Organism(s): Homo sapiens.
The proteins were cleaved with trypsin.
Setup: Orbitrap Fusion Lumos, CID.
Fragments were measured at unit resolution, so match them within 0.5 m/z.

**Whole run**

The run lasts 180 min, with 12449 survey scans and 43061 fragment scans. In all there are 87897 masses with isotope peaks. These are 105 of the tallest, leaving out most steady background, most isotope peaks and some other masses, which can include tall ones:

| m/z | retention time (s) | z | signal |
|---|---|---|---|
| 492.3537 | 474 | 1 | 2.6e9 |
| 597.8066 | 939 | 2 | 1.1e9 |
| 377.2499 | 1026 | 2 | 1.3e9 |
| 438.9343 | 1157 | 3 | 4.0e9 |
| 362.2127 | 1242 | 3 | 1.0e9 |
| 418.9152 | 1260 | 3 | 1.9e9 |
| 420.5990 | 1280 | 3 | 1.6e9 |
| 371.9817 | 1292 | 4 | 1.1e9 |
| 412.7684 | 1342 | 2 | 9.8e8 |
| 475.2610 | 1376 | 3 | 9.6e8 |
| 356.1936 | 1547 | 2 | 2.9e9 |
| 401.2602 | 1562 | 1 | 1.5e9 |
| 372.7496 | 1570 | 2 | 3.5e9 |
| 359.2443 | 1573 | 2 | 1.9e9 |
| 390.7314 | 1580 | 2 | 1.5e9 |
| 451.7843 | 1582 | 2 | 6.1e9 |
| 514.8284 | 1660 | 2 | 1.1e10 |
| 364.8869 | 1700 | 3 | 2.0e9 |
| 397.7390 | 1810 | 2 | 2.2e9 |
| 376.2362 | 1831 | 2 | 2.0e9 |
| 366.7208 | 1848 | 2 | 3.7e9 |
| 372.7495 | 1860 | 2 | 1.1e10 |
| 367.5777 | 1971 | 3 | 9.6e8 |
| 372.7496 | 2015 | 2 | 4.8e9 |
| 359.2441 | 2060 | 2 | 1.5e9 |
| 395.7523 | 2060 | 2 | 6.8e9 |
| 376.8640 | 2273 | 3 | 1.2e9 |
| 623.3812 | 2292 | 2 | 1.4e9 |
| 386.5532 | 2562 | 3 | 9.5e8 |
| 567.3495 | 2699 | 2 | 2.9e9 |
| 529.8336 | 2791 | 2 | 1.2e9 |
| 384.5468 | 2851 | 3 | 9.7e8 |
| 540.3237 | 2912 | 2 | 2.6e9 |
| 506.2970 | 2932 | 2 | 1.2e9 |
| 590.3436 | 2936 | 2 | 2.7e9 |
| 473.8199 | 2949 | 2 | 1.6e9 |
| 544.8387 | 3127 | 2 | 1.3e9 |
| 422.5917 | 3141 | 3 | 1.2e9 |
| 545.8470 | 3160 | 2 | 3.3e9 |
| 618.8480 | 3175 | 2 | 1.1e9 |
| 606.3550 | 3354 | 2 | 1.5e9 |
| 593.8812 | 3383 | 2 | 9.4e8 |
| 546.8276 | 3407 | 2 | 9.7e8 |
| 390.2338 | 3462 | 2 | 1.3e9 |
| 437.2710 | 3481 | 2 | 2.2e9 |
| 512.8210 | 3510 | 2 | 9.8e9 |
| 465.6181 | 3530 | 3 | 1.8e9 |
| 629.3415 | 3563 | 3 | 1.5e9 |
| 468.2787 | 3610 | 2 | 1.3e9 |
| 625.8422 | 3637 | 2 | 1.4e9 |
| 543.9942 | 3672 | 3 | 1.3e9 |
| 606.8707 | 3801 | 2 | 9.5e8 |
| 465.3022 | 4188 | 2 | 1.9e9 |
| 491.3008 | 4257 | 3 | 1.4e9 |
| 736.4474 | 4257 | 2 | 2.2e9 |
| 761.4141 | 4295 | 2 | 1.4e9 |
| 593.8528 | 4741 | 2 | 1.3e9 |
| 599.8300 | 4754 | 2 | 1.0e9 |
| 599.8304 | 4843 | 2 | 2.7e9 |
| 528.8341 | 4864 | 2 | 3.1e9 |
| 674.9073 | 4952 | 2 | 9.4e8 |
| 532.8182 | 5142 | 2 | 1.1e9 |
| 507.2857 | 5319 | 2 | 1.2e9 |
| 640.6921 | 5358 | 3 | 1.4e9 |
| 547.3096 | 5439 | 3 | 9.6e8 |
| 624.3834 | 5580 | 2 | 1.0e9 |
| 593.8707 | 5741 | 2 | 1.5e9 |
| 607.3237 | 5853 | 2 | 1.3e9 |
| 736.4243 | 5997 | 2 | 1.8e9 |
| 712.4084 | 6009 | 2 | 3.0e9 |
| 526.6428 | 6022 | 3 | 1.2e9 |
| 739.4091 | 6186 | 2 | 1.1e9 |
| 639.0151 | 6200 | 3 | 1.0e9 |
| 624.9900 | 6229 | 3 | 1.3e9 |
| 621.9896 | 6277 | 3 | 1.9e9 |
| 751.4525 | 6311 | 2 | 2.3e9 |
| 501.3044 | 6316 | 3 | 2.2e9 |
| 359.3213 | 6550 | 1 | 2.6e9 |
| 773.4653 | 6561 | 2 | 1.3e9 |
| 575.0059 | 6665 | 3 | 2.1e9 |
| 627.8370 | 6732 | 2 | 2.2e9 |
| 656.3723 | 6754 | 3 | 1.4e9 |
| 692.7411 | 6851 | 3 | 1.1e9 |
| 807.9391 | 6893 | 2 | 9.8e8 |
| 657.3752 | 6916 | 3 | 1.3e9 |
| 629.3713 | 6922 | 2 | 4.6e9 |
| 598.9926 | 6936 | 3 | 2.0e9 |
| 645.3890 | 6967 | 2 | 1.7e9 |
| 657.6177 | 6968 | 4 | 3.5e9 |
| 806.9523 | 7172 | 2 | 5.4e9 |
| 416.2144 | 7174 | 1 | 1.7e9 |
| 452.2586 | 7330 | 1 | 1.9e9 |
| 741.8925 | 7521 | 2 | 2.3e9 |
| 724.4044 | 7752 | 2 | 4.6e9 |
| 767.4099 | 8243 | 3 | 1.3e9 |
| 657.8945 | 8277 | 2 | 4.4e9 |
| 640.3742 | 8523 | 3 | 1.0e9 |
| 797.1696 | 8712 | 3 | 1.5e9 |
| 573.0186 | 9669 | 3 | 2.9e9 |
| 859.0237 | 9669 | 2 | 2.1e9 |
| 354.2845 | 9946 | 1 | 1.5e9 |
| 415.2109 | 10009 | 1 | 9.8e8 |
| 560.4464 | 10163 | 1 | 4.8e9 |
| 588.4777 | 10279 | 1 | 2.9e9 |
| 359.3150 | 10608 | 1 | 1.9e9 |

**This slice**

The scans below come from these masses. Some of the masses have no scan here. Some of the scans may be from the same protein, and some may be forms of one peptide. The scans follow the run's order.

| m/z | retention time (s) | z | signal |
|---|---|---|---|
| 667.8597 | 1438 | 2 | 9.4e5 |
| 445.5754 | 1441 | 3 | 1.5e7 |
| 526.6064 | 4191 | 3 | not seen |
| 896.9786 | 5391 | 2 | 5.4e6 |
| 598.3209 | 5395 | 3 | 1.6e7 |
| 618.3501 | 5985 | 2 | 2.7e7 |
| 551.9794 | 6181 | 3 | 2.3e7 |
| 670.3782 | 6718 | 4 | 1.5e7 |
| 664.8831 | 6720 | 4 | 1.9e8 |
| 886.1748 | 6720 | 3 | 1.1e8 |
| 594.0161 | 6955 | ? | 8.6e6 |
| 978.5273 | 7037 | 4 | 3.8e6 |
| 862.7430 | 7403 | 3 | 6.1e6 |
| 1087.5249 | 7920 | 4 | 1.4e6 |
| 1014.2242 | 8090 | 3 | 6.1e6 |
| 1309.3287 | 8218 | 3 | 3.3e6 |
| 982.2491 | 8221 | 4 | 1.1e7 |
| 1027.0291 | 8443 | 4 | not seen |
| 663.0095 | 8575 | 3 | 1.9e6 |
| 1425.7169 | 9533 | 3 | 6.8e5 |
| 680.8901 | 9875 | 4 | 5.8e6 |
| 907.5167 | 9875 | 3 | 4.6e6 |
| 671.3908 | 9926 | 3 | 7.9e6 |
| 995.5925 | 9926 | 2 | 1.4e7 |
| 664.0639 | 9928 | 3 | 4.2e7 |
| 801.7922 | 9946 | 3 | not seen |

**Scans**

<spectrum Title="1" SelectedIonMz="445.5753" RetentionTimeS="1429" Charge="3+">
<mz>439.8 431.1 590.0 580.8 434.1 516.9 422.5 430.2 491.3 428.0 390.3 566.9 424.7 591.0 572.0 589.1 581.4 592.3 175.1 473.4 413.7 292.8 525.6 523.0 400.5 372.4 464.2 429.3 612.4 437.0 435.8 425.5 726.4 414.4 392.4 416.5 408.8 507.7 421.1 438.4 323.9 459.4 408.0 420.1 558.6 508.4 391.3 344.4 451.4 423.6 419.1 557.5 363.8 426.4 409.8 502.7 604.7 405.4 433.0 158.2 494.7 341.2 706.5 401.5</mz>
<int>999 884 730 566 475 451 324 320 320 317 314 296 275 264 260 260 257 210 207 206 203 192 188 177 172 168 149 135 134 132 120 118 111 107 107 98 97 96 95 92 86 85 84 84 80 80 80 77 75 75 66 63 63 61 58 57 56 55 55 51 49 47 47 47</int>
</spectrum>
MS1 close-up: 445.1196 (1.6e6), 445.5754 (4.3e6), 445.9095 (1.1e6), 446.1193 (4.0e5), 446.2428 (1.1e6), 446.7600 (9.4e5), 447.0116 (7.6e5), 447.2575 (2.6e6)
Assignments: 175.1 y1, 390.3 y3, 491.3 y4, 592.3 y5, 706.5 y6, 372.4 b4++, 422.5 b5++, 473.4 b6++, 516.9 b7++, 580.8 b8++, 158.2 y1-NH3, 612.4 b3-NH3, 572.0 b8-H2O++, 439.8 precursor-H2O+++, 391.3 y3 iso1
Sequence: [+229.1629]-RGWNTTSQR
Confidence: near certain, 99%
Source protein: Nucleoporin NUP42 (NUP42, O15504)

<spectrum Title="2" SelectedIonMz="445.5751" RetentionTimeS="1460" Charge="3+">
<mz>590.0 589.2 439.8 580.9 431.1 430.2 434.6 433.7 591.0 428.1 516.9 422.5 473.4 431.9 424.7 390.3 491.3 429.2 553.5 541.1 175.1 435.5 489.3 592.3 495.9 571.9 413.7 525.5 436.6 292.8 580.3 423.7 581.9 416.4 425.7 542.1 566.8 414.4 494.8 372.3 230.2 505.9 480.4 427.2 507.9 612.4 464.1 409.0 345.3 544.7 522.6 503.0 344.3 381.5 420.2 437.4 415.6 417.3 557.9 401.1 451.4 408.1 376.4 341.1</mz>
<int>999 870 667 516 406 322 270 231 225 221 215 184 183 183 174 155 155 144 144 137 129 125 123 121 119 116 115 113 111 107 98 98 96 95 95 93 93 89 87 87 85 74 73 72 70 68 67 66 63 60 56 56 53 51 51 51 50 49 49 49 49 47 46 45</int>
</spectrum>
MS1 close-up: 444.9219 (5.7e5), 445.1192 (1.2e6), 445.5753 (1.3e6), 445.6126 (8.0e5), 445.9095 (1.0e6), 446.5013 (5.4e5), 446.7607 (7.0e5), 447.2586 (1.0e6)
Same precursor as scan 1. Shared peaks include scan 1's b6++, b7++, b8++, y1, y3, y4 and y5.
Assignments: 175.1 y1, 390.3 y3, 491.3 y4, 592.3 y5, 473.4 b6++, 516.9 b7++, 580.9 b8++, 372.3 b4++ or y3-H2O, 439.8 precursor-H2O+++
Sequence: [+229.1629]-RGWNTTSQR
Confidence: very likely, 95%
Source protein: Nucleoporin NUP42 (NUP42, O15504)

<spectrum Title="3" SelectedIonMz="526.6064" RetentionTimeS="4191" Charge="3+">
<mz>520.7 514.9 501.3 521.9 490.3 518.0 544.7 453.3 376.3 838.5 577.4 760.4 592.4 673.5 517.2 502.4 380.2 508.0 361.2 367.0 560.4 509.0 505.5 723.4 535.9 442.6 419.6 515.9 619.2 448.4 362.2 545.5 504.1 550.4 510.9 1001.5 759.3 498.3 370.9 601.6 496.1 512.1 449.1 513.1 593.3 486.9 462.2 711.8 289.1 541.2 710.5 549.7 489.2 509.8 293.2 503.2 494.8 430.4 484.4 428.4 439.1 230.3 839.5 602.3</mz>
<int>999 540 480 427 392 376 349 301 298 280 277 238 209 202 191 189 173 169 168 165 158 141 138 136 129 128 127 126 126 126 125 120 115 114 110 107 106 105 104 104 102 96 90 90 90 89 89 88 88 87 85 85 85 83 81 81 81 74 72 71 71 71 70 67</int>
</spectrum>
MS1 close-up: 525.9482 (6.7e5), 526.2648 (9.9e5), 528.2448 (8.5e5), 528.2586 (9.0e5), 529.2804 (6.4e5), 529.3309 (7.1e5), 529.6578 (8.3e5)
Assignments: 376.3 y1, 490.3 y2, 577.4 y3, 370.9 y4++, 428.4 y5++, 592.4 b3, 723.4 b4, 838.5 b5, 1001.5 b6, 501.3 b6++, 544.7 b7++, 560.4 y3-NH3, 535.9 b7-H2O++, 520.7 precursor-H2O+++, 593.3 b3 iso1, 839.5 b5 iso1
Sequence: [+229.1629]-QYAMDYSNK[+229.1629]
Confidence: near certain, 99%
Source protein: Interferon-induced protein with tetratricopeptide repeats 3 (IFIT3, O14879)

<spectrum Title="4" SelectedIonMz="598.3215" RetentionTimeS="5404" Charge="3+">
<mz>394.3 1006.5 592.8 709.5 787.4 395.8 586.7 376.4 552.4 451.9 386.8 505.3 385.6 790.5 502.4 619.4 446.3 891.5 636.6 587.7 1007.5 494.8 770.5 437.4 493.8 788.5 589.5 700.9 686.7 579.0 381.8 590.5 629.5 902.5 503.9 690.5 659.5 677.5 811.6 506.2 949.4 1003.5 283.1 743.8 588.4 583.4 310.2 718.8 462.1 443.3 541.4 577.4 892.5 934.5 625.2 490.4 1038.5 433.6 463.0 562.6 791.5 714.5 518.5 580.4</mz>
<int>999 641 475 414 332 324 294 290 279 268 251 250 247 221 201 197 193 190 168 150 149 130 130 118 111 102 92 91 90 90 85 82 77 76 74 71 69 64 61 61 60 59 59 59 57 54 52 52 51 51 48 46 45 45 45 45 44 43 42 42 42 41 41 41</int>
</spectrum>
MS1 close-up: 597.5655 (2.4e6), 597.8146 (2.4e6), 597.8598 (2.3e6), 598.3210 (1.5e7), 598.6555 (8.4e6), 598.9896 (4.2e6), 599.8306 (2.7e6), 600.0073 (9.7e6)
Assignments: 376.4 y1, 505.3 y2, 619.4 y3, 310.2 y3++, 690.5 y4, 787.4 y5, 394.3 y5++, 902.5 y6, 451.9 y6++, 1003.5 y7, 502.4 y7++, 677.5 b4, 790.5 b5, 395.8 b5++, 891.5 b6, 446.3 b6++, 1006.5 b7, 503.9 b7++, 552.4 b8++, 709.5 b11++, 770.5 y5-NH3, 437.4 b6-H2O++, 494.8 b7-H2O++, 579.0 b9-H2O++, 592.8 precursor-H2O+++, 506.2 y2 iso1, 788.5 y5 iso1, 791.5 b5 iso1, 892.5 b6 iso1, 1007.5 b7 iso1
Sequence: [+229.1629]-SLC[+57.0215]SITDPANEK[+229.1629]
Confidence: near certain, 99%
Source protein: Rap1 GTPase-GDP dissociation stimulator 1 (RAP1GDS1, P52306)

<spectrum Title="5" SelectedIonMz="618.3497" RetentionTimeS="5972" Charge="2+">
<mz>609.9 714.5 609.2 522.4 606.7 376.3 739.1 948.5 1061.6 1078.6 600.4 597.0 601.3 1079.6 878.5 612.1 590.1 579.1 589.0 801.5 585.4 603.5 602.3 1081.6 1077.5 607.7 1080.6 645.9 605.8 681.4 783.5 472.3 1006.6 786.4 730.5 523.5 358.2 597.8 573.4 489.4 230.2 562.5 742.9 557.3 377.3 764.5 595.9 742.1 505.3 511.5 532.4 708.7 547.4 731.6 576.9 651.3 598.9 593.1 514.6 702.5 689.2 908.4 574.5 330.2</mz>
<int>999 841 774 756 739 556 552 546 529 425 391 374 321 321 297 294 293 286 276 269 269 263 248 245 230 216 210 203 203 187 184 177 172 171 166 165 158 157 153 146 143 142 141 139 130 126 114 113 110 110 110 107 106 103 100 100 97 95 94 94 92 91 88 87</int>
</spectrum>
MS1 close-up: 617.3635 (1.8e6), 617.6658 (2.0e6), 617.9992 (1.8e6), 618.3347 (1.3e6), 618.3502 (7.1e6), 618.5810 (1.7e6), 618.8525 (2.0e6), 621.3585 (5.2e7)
Assignments: 522.4 y4, 651.3 y5, 764.5 y6, 878.5 y7, 358.2 b1, 472.3 b2, 585.4 b3, 714.5 b4, 801.5 b5, 948.5 b6, 1061.6 b7, 505.3 y4-NH3, 783.5 b5-H2O, 330.2 a1, 557.3 a3, 609.2 precursor-H2O++, 523.5 y4 iso1
Sequence: [+229.1629]-QNLESFIR
Confidence: near certain, 99%
Source protein: Terminal uridylyltransferase 7 (TUT7, Q5VYS8)

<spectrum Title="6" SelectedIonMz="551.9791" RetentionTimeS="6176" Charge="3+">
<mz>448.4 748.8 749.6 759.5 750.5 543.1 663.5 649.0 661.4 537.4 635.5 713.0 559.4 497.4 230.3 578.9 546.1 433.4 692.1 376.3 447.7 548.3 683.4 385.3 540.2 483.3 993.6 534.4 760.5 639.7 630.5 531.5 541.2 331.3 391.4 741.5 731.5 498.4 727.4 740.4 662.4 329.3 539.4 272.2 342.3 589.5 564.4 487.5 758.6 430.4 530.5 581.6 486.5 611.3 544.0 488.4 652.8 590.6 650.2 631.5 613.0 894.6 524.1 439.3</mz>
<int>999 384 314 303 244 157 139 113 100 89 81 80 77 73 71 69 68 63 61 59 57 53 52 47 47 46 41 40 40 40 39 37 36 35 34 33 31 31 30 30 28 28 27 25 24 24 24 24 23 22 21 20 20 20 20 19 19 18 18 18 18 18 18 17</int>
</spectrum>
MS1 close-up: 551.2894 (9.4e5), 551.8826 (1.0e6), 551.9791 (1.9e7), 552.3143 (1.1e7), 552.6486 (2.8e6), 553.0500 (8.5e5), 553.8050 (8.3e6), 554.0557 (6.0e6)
Assignments: none
Sequence: none found

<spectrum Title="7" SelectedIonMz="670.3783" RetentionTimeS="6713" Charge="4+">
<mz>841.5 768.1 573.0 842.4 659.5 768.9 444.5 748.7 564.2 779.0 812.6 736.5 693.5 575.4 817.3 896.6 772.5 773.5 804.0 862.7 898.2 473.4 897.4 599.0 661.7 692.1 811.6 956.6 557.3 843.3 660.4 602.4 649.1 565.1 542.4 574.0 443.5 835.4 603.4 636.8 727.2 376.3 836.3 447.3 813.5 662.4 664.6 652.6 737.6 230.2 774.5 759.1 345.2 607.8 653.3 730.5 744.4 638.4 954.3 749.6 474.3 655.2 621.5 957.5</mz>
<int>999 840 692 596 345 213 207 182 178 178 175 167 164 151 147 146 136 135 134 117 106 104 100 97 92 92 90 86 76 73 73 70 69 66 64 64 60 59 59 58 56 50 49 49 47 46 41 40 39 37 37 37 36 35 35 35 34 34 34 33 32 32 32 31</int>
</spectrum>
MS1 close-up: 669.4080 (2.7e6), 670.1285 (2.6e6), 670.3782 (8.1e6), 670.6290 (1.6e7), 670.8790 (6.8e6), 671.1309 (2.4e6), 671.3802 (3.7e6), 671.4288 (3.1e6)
Assignments: 376.3 y1, 444.5 y4++, 573.0 y6++, 692.1 y8++, 748.7 y9++, 575.4 y11+++, 599.0 y12+++, 954.3 y13++, 693.5 y15+++, 736.5 y16+++, 779.0 y18+++, 345.2 b1, 602.4 b4, 659.5 b5, 772.5 b6, 956.6 b8, 649.1 b11++, 768.1 b13++, 896.6 b15++, 473.4 y2 or b3, 812.6 y10++ or y3-H2O, 660.4 b5 iso1, 957.5 b8 iso1
Sequence: [+229.1629]-DAGEGLLAVQITDQEGK[+229.1629]PK[+229.1629], carrying a sodium ion in place of a proton (+21.982 Da) at an undetermined site
Confidence: very likely, 90%
Source protein: Filamin-B (FLNB, O75369)

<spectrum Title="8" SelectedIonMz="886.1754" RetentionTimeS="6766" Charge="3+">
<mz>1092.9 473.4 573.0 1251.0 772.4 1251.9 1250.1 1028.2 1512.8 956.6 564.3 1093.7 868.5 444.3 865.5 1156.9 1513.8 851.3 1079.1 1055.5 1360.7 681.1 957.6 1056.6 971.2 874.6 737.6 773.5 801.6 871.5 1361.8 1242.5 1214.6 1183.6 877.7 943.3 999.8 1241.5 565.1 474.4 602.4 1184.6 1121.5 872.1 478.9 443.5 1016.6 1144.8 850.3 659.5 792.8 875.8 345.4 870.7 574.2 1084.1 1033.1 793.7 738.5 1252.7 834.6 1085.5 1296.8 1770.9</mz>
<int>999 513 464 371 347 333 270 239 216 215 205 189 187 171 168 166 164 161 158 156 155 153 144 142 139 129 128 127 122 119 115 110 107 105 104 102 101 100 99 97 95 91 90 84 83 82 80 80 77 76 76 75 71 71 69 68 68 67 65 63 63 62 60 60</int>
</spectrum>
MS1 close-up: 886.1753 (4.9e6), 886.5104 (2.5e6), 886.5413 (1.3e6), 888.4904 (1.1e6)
Relative to scan 7, the neutral mass is about 21.98 Da lighter. The peaks in common include that scan's b1, b4, b5, b6, b8, y4++ and y6++. Moved by the same mass, divided by the ion's charge: scan 7's y8++ to 681.1, y9++ to 737.6, y13++ to 943.3.
Assignments: 473.4 y2, 444.3 y4++, 1016.6 y5, 1144.8 y6, 573.0 y6++, 1360.7 y8, 681.1 y8++, 737.6 y9++, 801.6 y10++, 851.3 y11++, 943.3 y13++, 999.8 y14++, 1028.2 y15++, 1121.5 y17++, 1156.9 y18++, 345.4 b1, 602.4 b4, 659.5 b5, 772.4 b6, 443.5 b7++, 956.6 b8, 478.9 b8++, 1055.5 b9, 1183.6 b10, 1296.8 b11, 1512.8 b13, 870.7 y4-NH3, 877.7 y12-H2O++, 1092.9 y16++ or b17++, 474.4 y2 iso1, 773.5 b6 iso1, 957.6 b8 iso1, 1184.6 b10 iso1, 1361.8 y8 iso1, 1513.8 b13 iso1
Sequence: [+229.1629]-DAGEGLLAVQITDQEGK[+229.1629]PK[+229.1629]
Confidence: near certain, 99%
Source protein: Filamin-B (FLNB, O75369)

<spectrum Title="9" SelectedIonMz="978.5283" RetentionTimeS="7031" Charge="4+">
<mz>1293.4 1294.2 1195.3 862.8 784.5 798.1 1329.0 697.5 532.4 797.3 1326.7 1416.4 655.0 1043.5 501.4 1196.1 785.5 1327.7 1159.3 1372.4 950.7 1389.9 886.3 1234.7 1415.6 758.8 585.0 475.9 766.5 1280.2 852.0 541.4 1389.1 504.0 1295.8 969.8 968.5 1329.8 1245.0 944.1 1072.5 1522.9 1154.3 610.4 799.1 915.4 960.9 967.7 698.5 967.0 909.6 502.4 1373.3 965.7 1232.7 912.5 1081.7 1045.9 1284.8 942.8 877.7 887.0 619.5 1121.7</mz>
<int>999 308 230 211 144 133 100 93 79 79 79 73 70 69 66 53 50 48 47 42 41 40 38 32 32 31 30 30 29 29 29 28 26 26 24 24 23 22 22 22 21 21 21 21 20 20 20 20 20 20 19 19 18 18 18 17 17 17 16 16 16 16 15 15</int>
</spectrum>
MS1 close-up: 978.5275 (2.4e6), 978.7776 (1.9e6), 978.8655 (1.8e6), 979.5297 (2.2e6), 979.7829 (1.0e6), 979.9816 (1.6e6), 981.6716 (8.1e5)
Assignments: 532.4 y2, 798.1 y12++, 1195.3 y19++, 1293.4 y21++, 862.8 y21+++, 1329.0 y22++, 1372.4 y23++, 501.4 b3, 697.5 b5, 968.5 b8, 1081.7 b9, 1326.7 b12, 1522.9 b14, 1159.3 b21++, 950.7 b8-H2O, 784.5 y4 or b6, 502.4 b3 iso1, 698.5 b5 iso1, 1327.7 b12 iso1
Sequence: [+229.1629]-SALPVSPSISSAPVPVEIENLPQSPGTDQHDRK[+229.1629]
Confidence: very likely, 90%
Source protein: Band 4.1-like protein 5 (EPB41L5, Q9HCM4)

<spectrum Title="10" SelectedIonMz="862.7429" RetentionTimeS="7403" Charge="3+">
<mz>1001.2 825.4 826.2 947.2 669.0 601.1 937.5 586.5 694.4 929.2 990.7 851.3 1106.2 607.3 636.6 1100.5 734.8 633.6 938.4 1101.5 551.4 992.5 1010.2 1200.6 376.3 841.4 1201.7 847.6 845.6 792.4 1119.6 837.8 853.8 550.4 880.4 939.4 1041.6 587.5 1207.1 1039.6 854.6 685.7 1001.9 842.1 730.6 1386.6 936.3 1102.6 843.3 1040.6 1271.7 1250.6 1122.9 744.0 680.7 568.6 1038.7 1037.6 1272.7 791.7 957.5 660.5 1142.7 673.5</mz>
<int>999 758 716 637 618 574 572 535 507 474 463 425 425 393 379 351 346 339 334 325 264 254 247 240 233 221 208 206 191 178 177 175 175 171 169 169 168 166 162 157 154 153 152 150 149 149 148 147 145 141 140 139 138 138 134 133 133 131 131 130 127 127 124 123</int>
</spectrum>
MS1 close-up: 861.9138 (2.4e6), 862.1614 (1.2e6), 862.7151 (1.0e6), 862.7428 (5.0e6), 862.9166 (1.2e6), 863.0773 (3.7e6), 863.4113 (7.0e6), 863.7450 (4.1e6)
Assignments: 550.4 y4, 607.3 y5, 694.4 y6, 880.4 y7, 937.5 y8, 1100.5 y9, 1386.6 y12, 1122.9 y20++, 660.5 b4, 1200.6 b9, 1271.7 b10, 636.6 b10++, 744.0 b12++, 825.4 b13++, 853.8 b14++, 947.2 b15++, 990.7 b16++, 1010.2 b17-H2O++, 938.4 y8 iso1, 1201.7 b9 iso1, 1272.7 b10 iso1
Sequence: [+229.1629]-LTESPC[+57.0215]ALVASQYGWSGN[+0.9840]MER
Confidence: very likely, 85%
Source protein: Endoplasmin (HSP90B1, P14625)

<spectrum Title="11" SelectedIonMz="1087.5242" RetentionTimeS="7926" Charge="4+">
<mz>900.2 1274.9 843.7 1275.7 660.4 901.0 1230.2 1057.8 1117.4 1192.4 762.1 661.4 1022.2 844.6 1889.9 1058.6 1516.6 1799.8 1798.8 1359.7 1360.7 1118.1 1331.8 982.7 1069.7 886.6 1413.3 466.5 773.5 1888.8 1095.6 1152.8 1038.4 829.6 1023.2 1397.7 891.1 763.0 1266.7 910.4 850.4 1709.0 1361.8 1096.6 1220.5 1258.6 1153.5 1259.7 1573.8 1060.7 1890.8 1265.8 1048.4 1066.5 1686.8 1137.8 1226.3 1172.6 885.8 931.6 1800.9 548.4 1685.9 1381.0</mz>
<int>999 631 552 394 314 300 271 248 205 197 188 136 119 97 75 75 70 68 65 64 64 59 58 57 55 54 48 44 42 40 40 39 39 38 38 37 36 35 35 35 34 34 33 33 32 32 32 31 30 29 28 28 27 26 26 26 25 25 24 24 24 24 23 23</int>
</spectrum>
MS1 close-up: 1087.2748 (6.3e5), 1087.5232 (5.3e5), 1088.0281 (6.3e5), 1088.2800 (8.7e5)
Assignments: 660.4 y6, 773.5 y7, 910.4 y8, 1038.4 y10, 1095.6 y11, 548.4 y11++, 1258.6 y12, 1359.7 y13, 1685.9 y16, 982.7 y18++, 1117.4 y21++, 1152.8 y22++, 1226.3 y23++, 1274.9 y24++, 762.1 b10++, 900.2 b12++, 1022.2 b14++, 1057.8 b15++, 1230.2 b30+++, 843.7 y16++ or b11++, 1192.4 b18++ or b29+++, 661.4 y6 iso1, 1096.6 y11 iso1, 1259.7 y12 iso1, 1360.7 y13 iso1
Sequence: [+229.1629]-DN[+0.9840]K[+229.1629]DGSC[+57.0215]SAEYIPFAPGDYDVNITYGGAHIPGSPFR
Confidence: long shot, 25%
Also possible: [+229.1629]-DNK[+229.1629]DGSC[+57.0215]SAEYIPFAPGDYDVN[+0.9840]ITYGGAHIPGSPFR, long shot, 20%; [+229.1629]-DNK[+229.1629]DGSC[+57.0215]SAEYIPFAPGDYDVNITYGGAHIPGSPFR isolated at M+1, long shot, 5%
Source protein: Filamin-B (FLNB, O75369), if the peptide is right

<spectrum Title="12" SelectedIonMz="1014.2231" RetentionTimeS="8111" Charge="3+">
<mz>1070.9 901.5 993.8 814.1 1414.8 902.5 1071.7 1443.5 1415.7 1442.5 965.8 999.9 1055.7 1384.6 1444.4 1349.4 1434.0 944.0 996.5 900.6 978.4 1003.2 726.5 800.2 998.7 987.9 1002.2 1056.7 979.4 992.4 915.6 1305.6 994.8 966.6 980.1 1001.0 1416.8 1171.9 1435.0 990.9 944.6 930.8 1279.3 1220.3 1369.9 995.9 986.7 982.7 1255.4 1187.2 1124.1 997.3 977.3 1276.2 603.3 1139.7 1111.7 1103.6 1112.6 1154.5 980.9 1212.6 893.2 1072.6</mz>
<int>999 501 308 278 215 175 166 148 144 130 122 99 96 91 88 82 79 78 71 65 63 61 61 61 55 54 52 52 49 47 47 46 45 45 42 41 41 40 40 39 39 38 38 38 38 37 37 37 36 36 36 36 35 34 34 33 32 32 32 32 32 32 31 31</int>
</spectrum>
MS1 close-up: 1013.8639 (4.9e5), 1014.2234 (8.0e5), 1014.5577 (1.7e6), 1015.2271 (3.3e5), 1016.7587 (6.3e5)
Assignments: 603.3 y5, 1055.7 y9, 1414.8 y12, 965.8 y15++, 1070.9 y17++, 1171.9 y19++, 901.5 b7, 1111.7 b9, 1212.6 b10, 814.1 b12++, 993.8 b15++, 1255.4 b20++, 1384.6 b22++, 1434.0 b23++, 902.5 b7 iso1, 1056.7 y9 iso1, 1415.7 y12 iso1
Sequence: [+229.1629]-DSGPLSDPITGK[+229.1629]PYVPLLEAEEVR
Confidence: near certain, 99%
Source protein: ATP-dependent RNA helicase DHX30 (DHX30, Q7L2E3)

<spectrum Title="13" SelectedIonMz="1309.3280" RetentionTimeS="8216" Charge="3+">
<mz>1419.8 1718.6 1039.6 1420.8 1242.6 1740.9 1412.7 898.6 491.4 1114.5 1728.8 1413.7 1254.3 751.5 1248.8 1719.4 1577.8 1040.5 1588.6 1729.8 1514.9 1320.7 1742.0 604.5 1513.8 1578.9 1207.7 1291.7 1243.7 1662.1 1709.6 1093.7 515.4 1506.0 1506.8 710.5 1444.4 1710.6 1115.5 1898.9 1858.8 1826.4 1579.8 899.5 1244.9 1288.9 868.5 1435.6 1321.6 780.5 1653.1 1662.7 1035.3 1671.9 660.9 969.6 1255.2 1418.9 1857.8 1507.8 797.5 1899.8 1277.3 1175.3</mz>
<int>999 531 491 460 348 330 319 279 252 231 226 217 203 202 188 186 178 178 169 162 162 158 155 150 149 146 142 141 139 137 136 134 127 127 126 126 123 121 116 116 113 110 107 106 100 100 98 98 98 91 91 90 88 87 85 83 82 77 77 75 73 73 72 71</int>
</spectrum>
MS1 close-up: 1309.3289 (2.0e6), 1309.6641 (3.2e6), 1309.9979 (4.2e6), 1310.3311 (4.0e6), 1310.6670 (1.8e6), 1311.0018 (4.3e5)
Assignments: 491.4 y4, 751.5 y6, 898.6 y7, 1114.5 y9, 1242.6 y10, 1412.7 y12, 1513.8 y13, 1671.9 y15, 1728.8 y16, 1857.8 y17, 1093.7 y21++, 1175.3 y22++, 1254.3 y24++, 1444.4 y28++, 515.4 b3, 797.5 b6, 868.5 b7, 1039.6 b9, 1207.7 b11, 1320.7 b12, 1419.8 b13, 710.5 b13++, 1577.8 b15, 1740.9 b16, 1898.9 b18, 1035.3 b20++, 1514.9 b30++, 1588.6 b31++, 1662.1 b32++, 1718.6 b33++, 1826.4 b35++, 969.6 b19-H2O++, 1248.8 b25-H2O++, 1277.3 b26-H2O++, 1709.6 b33-H2O++, 604.5 y5 or b11++, 899.5 y7 iso1, 1040.5 b9 iso1, 1115.5 y9 iso1, 1243.7 y10 iso1, 1321.6 b12 iso1, 1413.7 y12 iso1, 1420.8 b13 iso1, 1578.9 b15 iso1, 1729.8 y16 iso1, 1742.0 b16 iso1, 1899.8 b18 iso1
Sequence: [+229.1629]-VGEPGQAGNPALVSAYGTGLEGGTTGIQSEFFINTTR
Confidence: near certain, 99%
Source protein: Filamin-B (FLNB, O75369)

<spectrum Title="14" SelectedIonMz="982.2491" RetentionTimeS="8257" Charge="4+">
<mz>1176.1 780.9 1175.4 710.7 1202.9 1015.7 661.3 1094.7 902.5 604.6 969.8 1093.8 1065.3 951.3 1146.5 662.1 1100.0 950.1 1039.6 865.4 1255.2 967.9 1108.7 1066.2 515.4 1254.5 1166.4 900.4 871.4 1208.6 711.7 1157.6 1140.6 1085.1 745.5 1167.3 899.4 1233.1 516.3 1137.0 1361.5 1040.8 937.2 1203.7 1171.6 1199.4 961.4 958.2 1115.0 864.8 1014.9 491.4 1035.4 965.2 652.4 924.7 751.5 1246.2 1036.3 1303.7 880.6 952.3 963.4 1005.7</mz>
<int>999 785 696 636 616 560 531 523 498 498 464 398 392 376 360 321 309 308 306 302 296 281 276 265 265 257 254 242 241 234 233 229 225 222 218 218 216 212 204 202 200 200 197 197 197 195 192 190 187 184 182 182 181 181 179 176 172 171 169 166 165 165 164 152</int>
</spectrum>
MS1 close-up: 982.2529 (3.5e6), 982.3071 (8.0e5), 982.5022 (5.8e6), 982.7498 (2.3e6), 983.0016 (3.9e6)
The same neutral mass as scan 13, at another charge. Shared peaks include scan 13's b3, b9, b20++, y4, y6, y21++, y22++ and y24++.
Assignments: 491.4 y4, 604.6 y5, 751.5 y6, 1014.9 y19++, 1065.3 y20++, 1093.8 y21++, 1175.4 y22++, 1254.5 y24++, 515.4 b3, 1039.6 b9, 950.1 b18++, 1035.4 b20++, 1100.0 b21++, 880.6 y7-H2O, 969.8 b19-H2O++, 1303.7 y25++ or b12-NH3, 1040.8 b9 iso1
Sequence: [+229.1629]-VGEPGQAGNPALVSAYGTGLEGGTTGIQSEFFINTTR
Confidence: very likely, 90%
Source protein: Filamin-B (FLNB, O75369)

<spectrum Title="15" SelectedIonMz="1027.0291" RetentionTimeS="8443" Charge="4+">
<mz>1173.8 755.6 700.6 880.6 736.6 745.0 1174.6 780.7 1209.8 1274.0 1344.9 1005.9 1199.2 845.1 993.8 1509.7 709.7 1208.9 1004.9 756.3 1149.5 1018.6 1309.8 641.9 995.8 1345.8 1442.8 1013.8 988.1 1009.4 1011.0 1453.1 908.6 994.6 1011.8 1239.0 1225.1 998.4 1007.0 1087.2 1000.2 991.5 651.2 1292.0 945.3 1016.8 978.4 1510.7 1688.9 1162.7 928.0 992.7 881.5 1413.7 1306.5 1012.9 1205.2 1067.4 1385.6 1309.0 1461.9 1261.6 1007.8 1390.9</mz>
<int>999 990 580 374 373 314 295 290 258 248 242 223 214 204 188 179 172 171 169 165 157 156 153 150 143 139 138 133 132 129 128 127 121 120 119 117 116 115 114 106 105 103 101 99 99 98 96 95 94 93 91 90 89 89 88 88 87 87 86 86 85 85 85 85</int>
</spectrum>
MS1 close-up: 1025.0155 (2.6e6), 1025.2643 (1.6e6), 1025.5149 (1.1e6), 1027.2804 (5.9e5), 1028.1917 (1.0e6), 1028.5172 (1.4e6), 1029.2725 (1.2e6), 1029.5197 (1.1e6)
Assignments: 1509.7 y14, 755.6 y14++, 1274.0 y24++, 1344.9 y26++, 745.0 b14++, 1688.9 b16, 880.6 b17++, 1173.8 y10 or y22++, 1510.7 y14 iso1
Sequence: [+229.1629]-GEGAITSSAITTVAAEAPVLPLSTEPPAAPATSAYTC[+57.0215]FR
Confidence: toss-up, 60%
Source protein: Zinc finger protein 687 (ZNF687, Q8N1G0), if the peptide is right

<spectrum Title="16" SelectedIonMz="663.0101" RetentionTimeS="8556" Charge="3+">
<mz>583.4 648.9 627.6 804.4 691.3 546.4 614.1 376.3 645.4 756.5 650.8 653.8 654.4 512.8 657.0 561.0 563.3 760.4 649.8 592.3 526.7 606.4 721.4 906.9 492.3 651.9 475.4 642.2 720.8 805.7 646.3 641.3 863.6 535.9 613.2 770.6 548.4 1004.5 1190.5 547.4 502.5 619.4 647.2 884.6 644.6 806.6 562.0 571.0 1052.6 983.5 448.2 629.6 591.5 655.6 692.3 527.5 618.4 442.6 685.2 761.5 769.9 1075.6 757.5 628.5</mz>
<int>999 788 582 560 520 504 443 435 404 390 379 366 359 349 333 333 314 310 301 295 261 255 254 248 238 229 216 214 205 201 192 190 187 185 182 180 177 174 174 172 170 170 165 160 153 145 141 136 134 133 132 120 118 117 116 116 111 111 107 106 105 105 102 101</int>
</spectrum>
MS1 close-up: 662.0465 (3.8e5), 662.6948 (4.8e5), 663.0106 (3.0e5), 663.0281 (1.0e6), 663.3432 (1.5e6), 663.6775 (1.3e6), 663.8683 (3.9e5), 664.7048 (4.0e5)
Assignments: 448.2 y3, 563.3 y4, 691.3 y5, 804.4 y6, 1004.5 y8, 685.2 y12++, 619.4 b3, 884.6 b6, 983.5 b7, 492.3 b7++, 535.9 b8++, 592.3 b9++, 648.9 b10++, 770.6 b12++, 863.6 b13++, 906.9 b14++, 1052.6 b8-H2O, 583.4 b9-H2O++, 657.0 precursor-H2O+++, 692.3 y5 iso1
Sequence: [+229.1629]-MEEPPAVSLLQDWSR
Confidence: near certain, 99%
Source protein: Spindlin interactor and repressor of chromatin-binding protein (SPINDOC, Q9BUA3)

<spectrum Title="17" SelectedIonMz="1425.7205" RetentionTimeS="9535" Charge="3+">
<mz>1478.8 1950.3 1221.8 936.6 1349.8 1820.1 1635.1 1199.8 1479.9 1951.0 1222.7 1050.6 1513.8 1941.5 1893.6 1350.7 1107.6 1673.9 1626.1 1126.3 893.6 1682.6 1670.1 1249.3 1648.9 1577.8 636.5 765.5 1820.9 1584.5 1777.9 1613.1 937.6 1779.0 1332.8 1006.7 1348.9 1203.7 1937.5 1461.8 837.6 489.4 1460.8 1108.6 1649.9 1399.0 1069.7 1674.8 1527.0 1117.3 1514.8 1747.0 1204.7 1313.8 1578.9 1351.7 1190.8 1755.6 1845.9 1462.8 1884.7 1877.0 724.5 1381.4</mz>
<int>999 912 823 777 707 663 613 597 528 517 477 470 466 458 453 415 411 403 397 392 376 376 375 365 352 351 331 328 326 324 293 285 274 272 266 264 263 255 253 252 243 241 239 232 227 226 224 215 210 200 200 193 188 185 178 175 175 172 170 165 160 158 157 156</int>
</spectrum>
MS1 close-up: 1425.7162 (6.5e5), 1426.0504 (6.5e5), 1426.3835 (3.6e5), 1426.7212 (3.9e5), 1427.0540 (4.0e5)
Assignments: 489.4 y2, 636.5 y3, 765.5 y4, 893.6 y5, 1006.7 y6, 1221.8 y8, 1349.8 y9, 1478.8 y10, 1577.8 y11, 1648.9 y12, 1777.9 y13, 1877.0 y14, 1381.4 y21++, 1527.0 y23++, 1613.1 y25++, 1670.1 y26++, 724.5 b5, 837.6 b6, 936.6 b7, 1050.6 b8, 1513.8 b12, 1673.9 b13, 1845.9 b15, 1126.3 b18++, 1199.8 b19++, 1249.3 b20++, 1313.8 b21++, 1399.0 b23++, 1635.1 b27++, 1755.6 b29++, 1820.1 b30++, 1893.6 b31++, 1950.3 b32++, 1203.7 y8-H2O, 1460.8 y10-H2O, 1461.8 y10-NH3, 1117.3 b18-H2O++, 1190.8 b19-H2O++, 1626.1 b27-H2O++, 1682.6 b28-H2O++, 1107.6 y7 or b9, 1332.8 b11-H2O or y9-NH3, 1584.5 y24++ or b26++, 937.6 b7 iso1, 1479.9 y10 iso1, 1514.8 b12 iso1, 1578.9 y11 iso1, 1649.9 y12 iso1, 1674.8 b13 iso1, 1779.0 y13 iso1
Sequence: [+229.1629]-ATPPQIVNGDQYC[+57.0215]GDYELFVEAVEQNTLQEFLK[+229.1629] isolated at M+1
Confidence: very likely, 90%
Also possible: [+229.1629]-ATPPQIVN[+0.9840]GDQYC[+57.0215]GDYELFVEAVEQNTLQEFLK[+229.1629], long shot, 10%
Source protein: SH3 domain-binding glutamic acid-rich-like protein 3 (SH3BGRL3, Q9H299)

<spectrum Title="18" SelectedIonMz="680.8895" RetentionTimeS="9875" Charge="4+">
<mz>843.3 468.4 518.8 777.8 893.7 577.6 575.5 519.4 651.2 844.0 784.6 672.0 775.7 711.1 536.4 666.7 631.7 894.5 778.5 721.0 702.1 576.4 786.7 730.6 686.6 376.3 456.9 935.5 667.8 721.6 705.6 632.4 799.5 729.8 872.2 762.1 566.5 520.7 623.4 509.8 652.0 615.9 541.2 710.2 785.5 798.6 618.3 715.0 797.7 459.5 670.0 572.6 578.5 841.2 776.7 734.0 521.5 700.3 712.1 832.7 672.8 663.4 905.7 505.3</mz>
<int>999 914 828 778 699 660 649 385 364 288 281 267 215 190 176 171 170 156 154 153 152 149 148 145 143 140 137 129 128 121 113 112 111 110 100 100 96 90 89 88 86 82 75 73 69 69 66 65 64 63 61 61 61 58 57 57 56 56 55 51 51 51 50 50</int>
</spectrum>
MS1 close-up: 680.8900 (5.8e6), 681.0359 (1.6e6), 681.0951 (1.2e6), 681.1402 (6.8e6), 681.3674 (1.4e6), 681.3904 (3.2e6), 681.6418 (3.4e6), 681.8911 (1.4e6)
Assignments: 376.3 y1, 536.4 y2, 623.4 y3, 935.5 y6, 468.4 y6++, 518.8 y7++, 575.5 y8++, 711.1 y11++, 784.6 y12++, 841.2 y13++, 799.5 b6, 577.6 b9++, 651.2 b10++, 786.7 b13++, 843.3 b14++, 893.7 b15++, 777.8 b13-H2O++
Sequence: [+229.1629]-IQASGILQLFASLLTPQSSC[+57.0215]K[+229.1629]
Confidence: near certain, 99%
Source protein: Rap1 GTPase-GDP dissociation stimulator 1 (RAP1GDS1, P52306)

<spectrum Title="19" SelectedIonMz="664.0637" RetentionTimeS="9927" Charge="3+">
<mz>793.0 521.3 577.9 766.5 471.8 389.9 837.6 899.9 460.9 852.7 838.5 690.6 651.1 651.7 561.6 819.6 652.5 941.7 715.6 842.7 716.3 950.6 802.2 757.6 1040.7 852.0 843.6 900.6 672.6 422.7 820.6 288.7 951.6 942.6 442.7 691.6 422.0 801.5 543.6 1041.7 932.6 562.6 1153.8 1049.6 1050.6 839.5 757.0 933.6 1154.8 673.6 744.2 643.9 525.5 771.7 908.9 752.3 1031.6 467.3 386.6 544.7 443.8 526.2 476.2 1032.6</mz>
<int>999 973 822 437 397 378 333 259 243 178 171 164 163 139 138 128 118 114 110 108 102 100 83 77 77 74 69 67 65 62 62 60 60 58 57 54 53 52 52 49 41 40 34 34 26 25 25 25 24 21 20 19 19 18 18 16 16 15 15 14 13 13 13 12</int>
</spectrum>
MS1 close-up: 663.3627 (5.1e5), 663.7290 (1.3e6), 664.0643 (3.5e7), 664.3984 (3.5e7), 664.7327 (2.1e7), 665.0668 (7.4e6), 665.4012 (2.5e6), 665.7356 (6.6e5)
Assignments: 561.6 y5, 690.6 y6, 837.6 y7, 950.6 y8, 1049.6 y9, 543.6 b3, 842.7 b6, 941.7 b7, 1040.7 b8, 1153.8 b9, 577.9 b9++, 651.1 b10++, 801.5 b13++, 672.6 y6-H2O, 819.6 y7-H2O, 899.9 b15-H2O++, 715.6 b11++ or y13-H2O++, 544.7 b3 iso1, 562.6 y5 iso1, 673.6 y6-H2O iso1, 691.6 y6 iso1, 838.5 y7 iso1, 843.6 b6 iso1, 942.6 b7 iso1, 951.6 y8 iso1, 1041.7 b8 iso1, 1050.6 y9 iso1, 1154.8 b9 iso1
Sequence: [+229.1629]-TVLDLAVVLFETATLR
Confidence: near certain, 99%
Source protein: Endoplasmin (HSP90B1, P14625)

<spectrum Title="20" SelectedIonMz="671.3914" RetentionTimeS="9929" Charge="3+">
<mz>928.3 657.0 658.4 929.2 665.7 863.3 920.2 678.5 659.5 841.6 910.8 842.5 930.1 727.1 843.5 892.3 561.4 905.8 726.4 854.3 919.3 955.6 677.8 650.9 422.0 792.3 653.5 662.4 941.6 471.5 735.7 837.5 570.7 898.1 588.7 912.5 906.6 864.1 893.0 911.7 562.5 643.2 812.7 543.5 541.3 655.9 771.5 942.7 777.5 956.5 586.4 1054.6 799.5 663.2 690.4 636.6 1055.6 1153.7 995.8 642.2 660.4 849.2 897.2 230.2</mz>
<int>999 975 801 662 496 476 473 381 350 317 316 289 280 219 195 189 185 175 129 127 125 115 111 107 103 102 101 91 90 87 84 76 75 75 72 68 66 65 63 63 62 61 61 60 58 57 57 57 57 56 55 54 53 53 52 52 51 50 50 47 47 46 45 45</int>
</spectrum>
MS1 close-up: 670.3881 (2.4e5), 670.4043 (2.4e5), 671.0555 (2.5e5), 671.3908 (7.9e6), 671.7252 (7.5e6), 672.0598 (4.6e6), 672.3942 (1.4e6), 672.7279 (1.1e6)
Assignments: none
Sequence: unidentified

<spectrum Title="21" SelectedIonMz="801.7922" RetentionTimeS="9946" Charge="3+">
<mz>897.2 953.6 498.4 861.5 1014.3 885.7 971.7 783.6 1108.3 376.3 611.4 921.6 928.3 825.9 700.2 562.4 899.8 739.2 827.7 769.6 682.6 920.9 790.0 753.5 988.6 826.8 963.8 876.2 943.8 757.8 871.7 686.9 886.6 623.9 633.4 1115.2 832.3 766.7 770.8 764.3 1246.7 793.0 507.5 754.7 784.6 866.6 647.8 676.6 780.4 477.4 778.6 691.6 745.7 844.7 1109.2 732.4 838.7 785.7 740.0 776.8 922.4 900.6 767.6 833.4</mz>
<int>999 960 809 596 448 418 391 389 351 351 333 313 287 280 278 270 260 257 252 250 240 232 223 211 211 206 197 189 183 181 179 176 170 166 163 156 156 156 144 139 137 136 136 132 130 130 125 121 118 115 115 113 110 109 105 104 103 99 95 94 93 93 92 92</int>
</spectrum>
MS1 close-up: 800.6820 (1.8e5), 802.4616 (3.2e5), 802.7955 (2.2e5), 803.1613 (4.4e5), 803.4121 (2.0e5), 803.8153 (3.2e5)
Assignments: 498.4 y4, 611.4 y5, 682.6 y6, 753.5 y7, 866.6 y8, 507.5 y9++, 1246.7 b8, 769.6 b11++, 825.9 b12++, 861.5 b13++, 897.2 b14++, 953.6 b15++, 1115.2 b18++, 754.7 y7 iso1
Sequence: [+229.1629]-LWEFQEAISGFLAALPLIR
Confidence: very likely, 90%
Source protein: Protein PML (PML, P29590)

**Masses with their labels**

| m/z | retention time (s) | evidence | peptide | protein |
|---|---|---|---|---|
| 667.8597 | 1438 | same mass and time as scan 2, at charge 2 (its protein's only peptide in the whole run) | [+229.1629]-RGWNTTSQR | NUP42 (rests on one peptide) |
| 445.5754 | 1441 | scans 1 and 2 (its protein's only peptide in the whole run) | [+229.1629]-RGWNTTSQR | NUP42 (rests on one peptide) |
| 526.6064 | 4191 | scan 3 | [+229.1629]-QYAMDYSNK[+229.1629] | IFIT3 |
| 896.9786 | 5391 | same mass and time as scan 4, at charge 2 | [+229.1629]-SLC[+57.0215]SITDPANEK[+229.1629] | RAP1GDS1 |
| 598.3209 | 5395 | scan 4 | [+229.1629]-SLC[+57.0215]SITDPANEK[+229.1629] | RAP1GDS1 |
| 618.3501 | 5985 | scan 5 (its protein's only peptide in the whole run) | [+229.1629]-QNLESFIR | TUT7 (rests on one peptide) |
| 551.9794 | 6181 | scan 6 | unknown | - |
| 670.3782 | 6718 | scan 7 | [+229.1629]-DAGEGLLAVQITDQEGK[+229.1629]PK[+229.1629] and a sodium ion in place of a proton (+21.982 Da), position not fixed by the fragments | FLNB |
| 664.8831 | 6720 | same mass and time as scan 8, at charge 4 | [+229.1629]-DAGEGLLAVQITDQEGK[+229.1629]PK[+229.1629] | FLNB |
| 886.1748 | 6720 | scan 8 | [+229.1629]-DAGEGLLAVQITDQEGK[+229.1629]PK[+229.1629] | FLNB |
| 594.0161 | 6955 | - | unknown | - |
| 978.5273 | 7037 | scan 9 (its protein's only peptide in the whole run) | [+229.1629]-SALPVSPSISSAPVPVEIENLPQSPGTDQHDRK[+229.1629] | EPB41L5 (rests on one peptide) |
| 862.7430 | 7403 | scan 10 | [+229.1629]-LTESPC[+57.0215]ALVASQYGWSGN[+0.9840]MER | HSP90B1 |
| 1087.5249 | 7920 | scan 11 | [+229.1629]-DN[+0.9840]K[+229.1629]DGSC[+57.0215]SAEYIPFAPGDYDVNITYGGAHIPGSPFR (only a guess) | FLNB, if the peptide is right |
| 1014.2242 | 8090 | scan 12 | [+229.1629]-DSGPLSDPITGK[+229.1629]PYVPLLEAEEVR | DHX30 |
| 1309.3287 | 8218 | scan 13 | [+229.1629]-VGEPGQAGNPALVSAYGTGLEGGTTGIQSEFFINTTR | FLNB |
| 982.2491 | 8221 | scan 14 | [+229.1629]-VGEPGQAGNPALVSAYGTGLEGGTTGIQSEFFINTTR | FLNB |
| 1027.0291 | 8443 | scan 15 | [+229.1629]-GEGAITSSAITTVAAEAPVLPLSTEPPAAPATSAYTC[+57.0215]FR (uncertain) | ZNF687, if the peptide is right |
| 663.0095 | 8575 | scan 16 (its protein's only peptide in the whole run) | [+229.1629]-MEEPPAVSLLQDWSR | SPINDOC (rests on one peptide) |
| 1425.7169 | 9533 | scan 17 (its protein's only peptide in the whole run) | [+229.1629]-ATPPQIVNGDQYC[+57.0215]GDYELFVEAVEQNTLQEFLK[+229.1629] isolated at M+1 | SH3BGRL3 (rests on one peptide) |
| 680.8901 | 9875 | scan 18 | [+229.1629]-IQASGILQLFASLLTPQSSC[+57.0215]K[+229.1629] | RAP1GDS1 |
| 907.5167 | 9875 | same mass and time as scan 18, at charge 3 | [+229.1629]-IQASGILQLFASLLTPQSSC[+57.0215]K[+229.1629] | RAP1GDS1 |
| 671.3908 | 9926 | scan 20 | unknown | - |
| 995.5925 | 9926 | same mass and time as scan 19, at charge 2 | [+229.1629]-TVLDLAVVLFETATLR | HSP90B1 |
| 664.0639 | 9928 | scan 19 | [+229.1629]-TVLDLAVVLFETATLR | HSP90B1 |
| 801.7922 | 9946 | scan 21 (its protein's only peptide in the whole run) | [+229.1629]-LWEFQEAISGFLAALPLIR | PML (rests on one peptide) |

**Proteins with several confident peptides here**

- Scans 4 and 18: 2 peptides of Rap1 GTPase-GDP dissociation stimulator 1 (RAP1GDS1, P52306). These scans cover residues 45-65 and 142-153 of its 607 residues.
- Scans 7, 8, 13 and 14: 2 peptides of Filamin-B (FLNB, O75369). These scans cover residues 1546-1564 and 2375-2411 of its 2602 residues. Scan 11 may belong here too.
- Scans 10 and 19: 2 peptides of Endoplasmin (HSP90B1, P14625). These scans cover residues 640-660 and 709-724 of its 803 residues.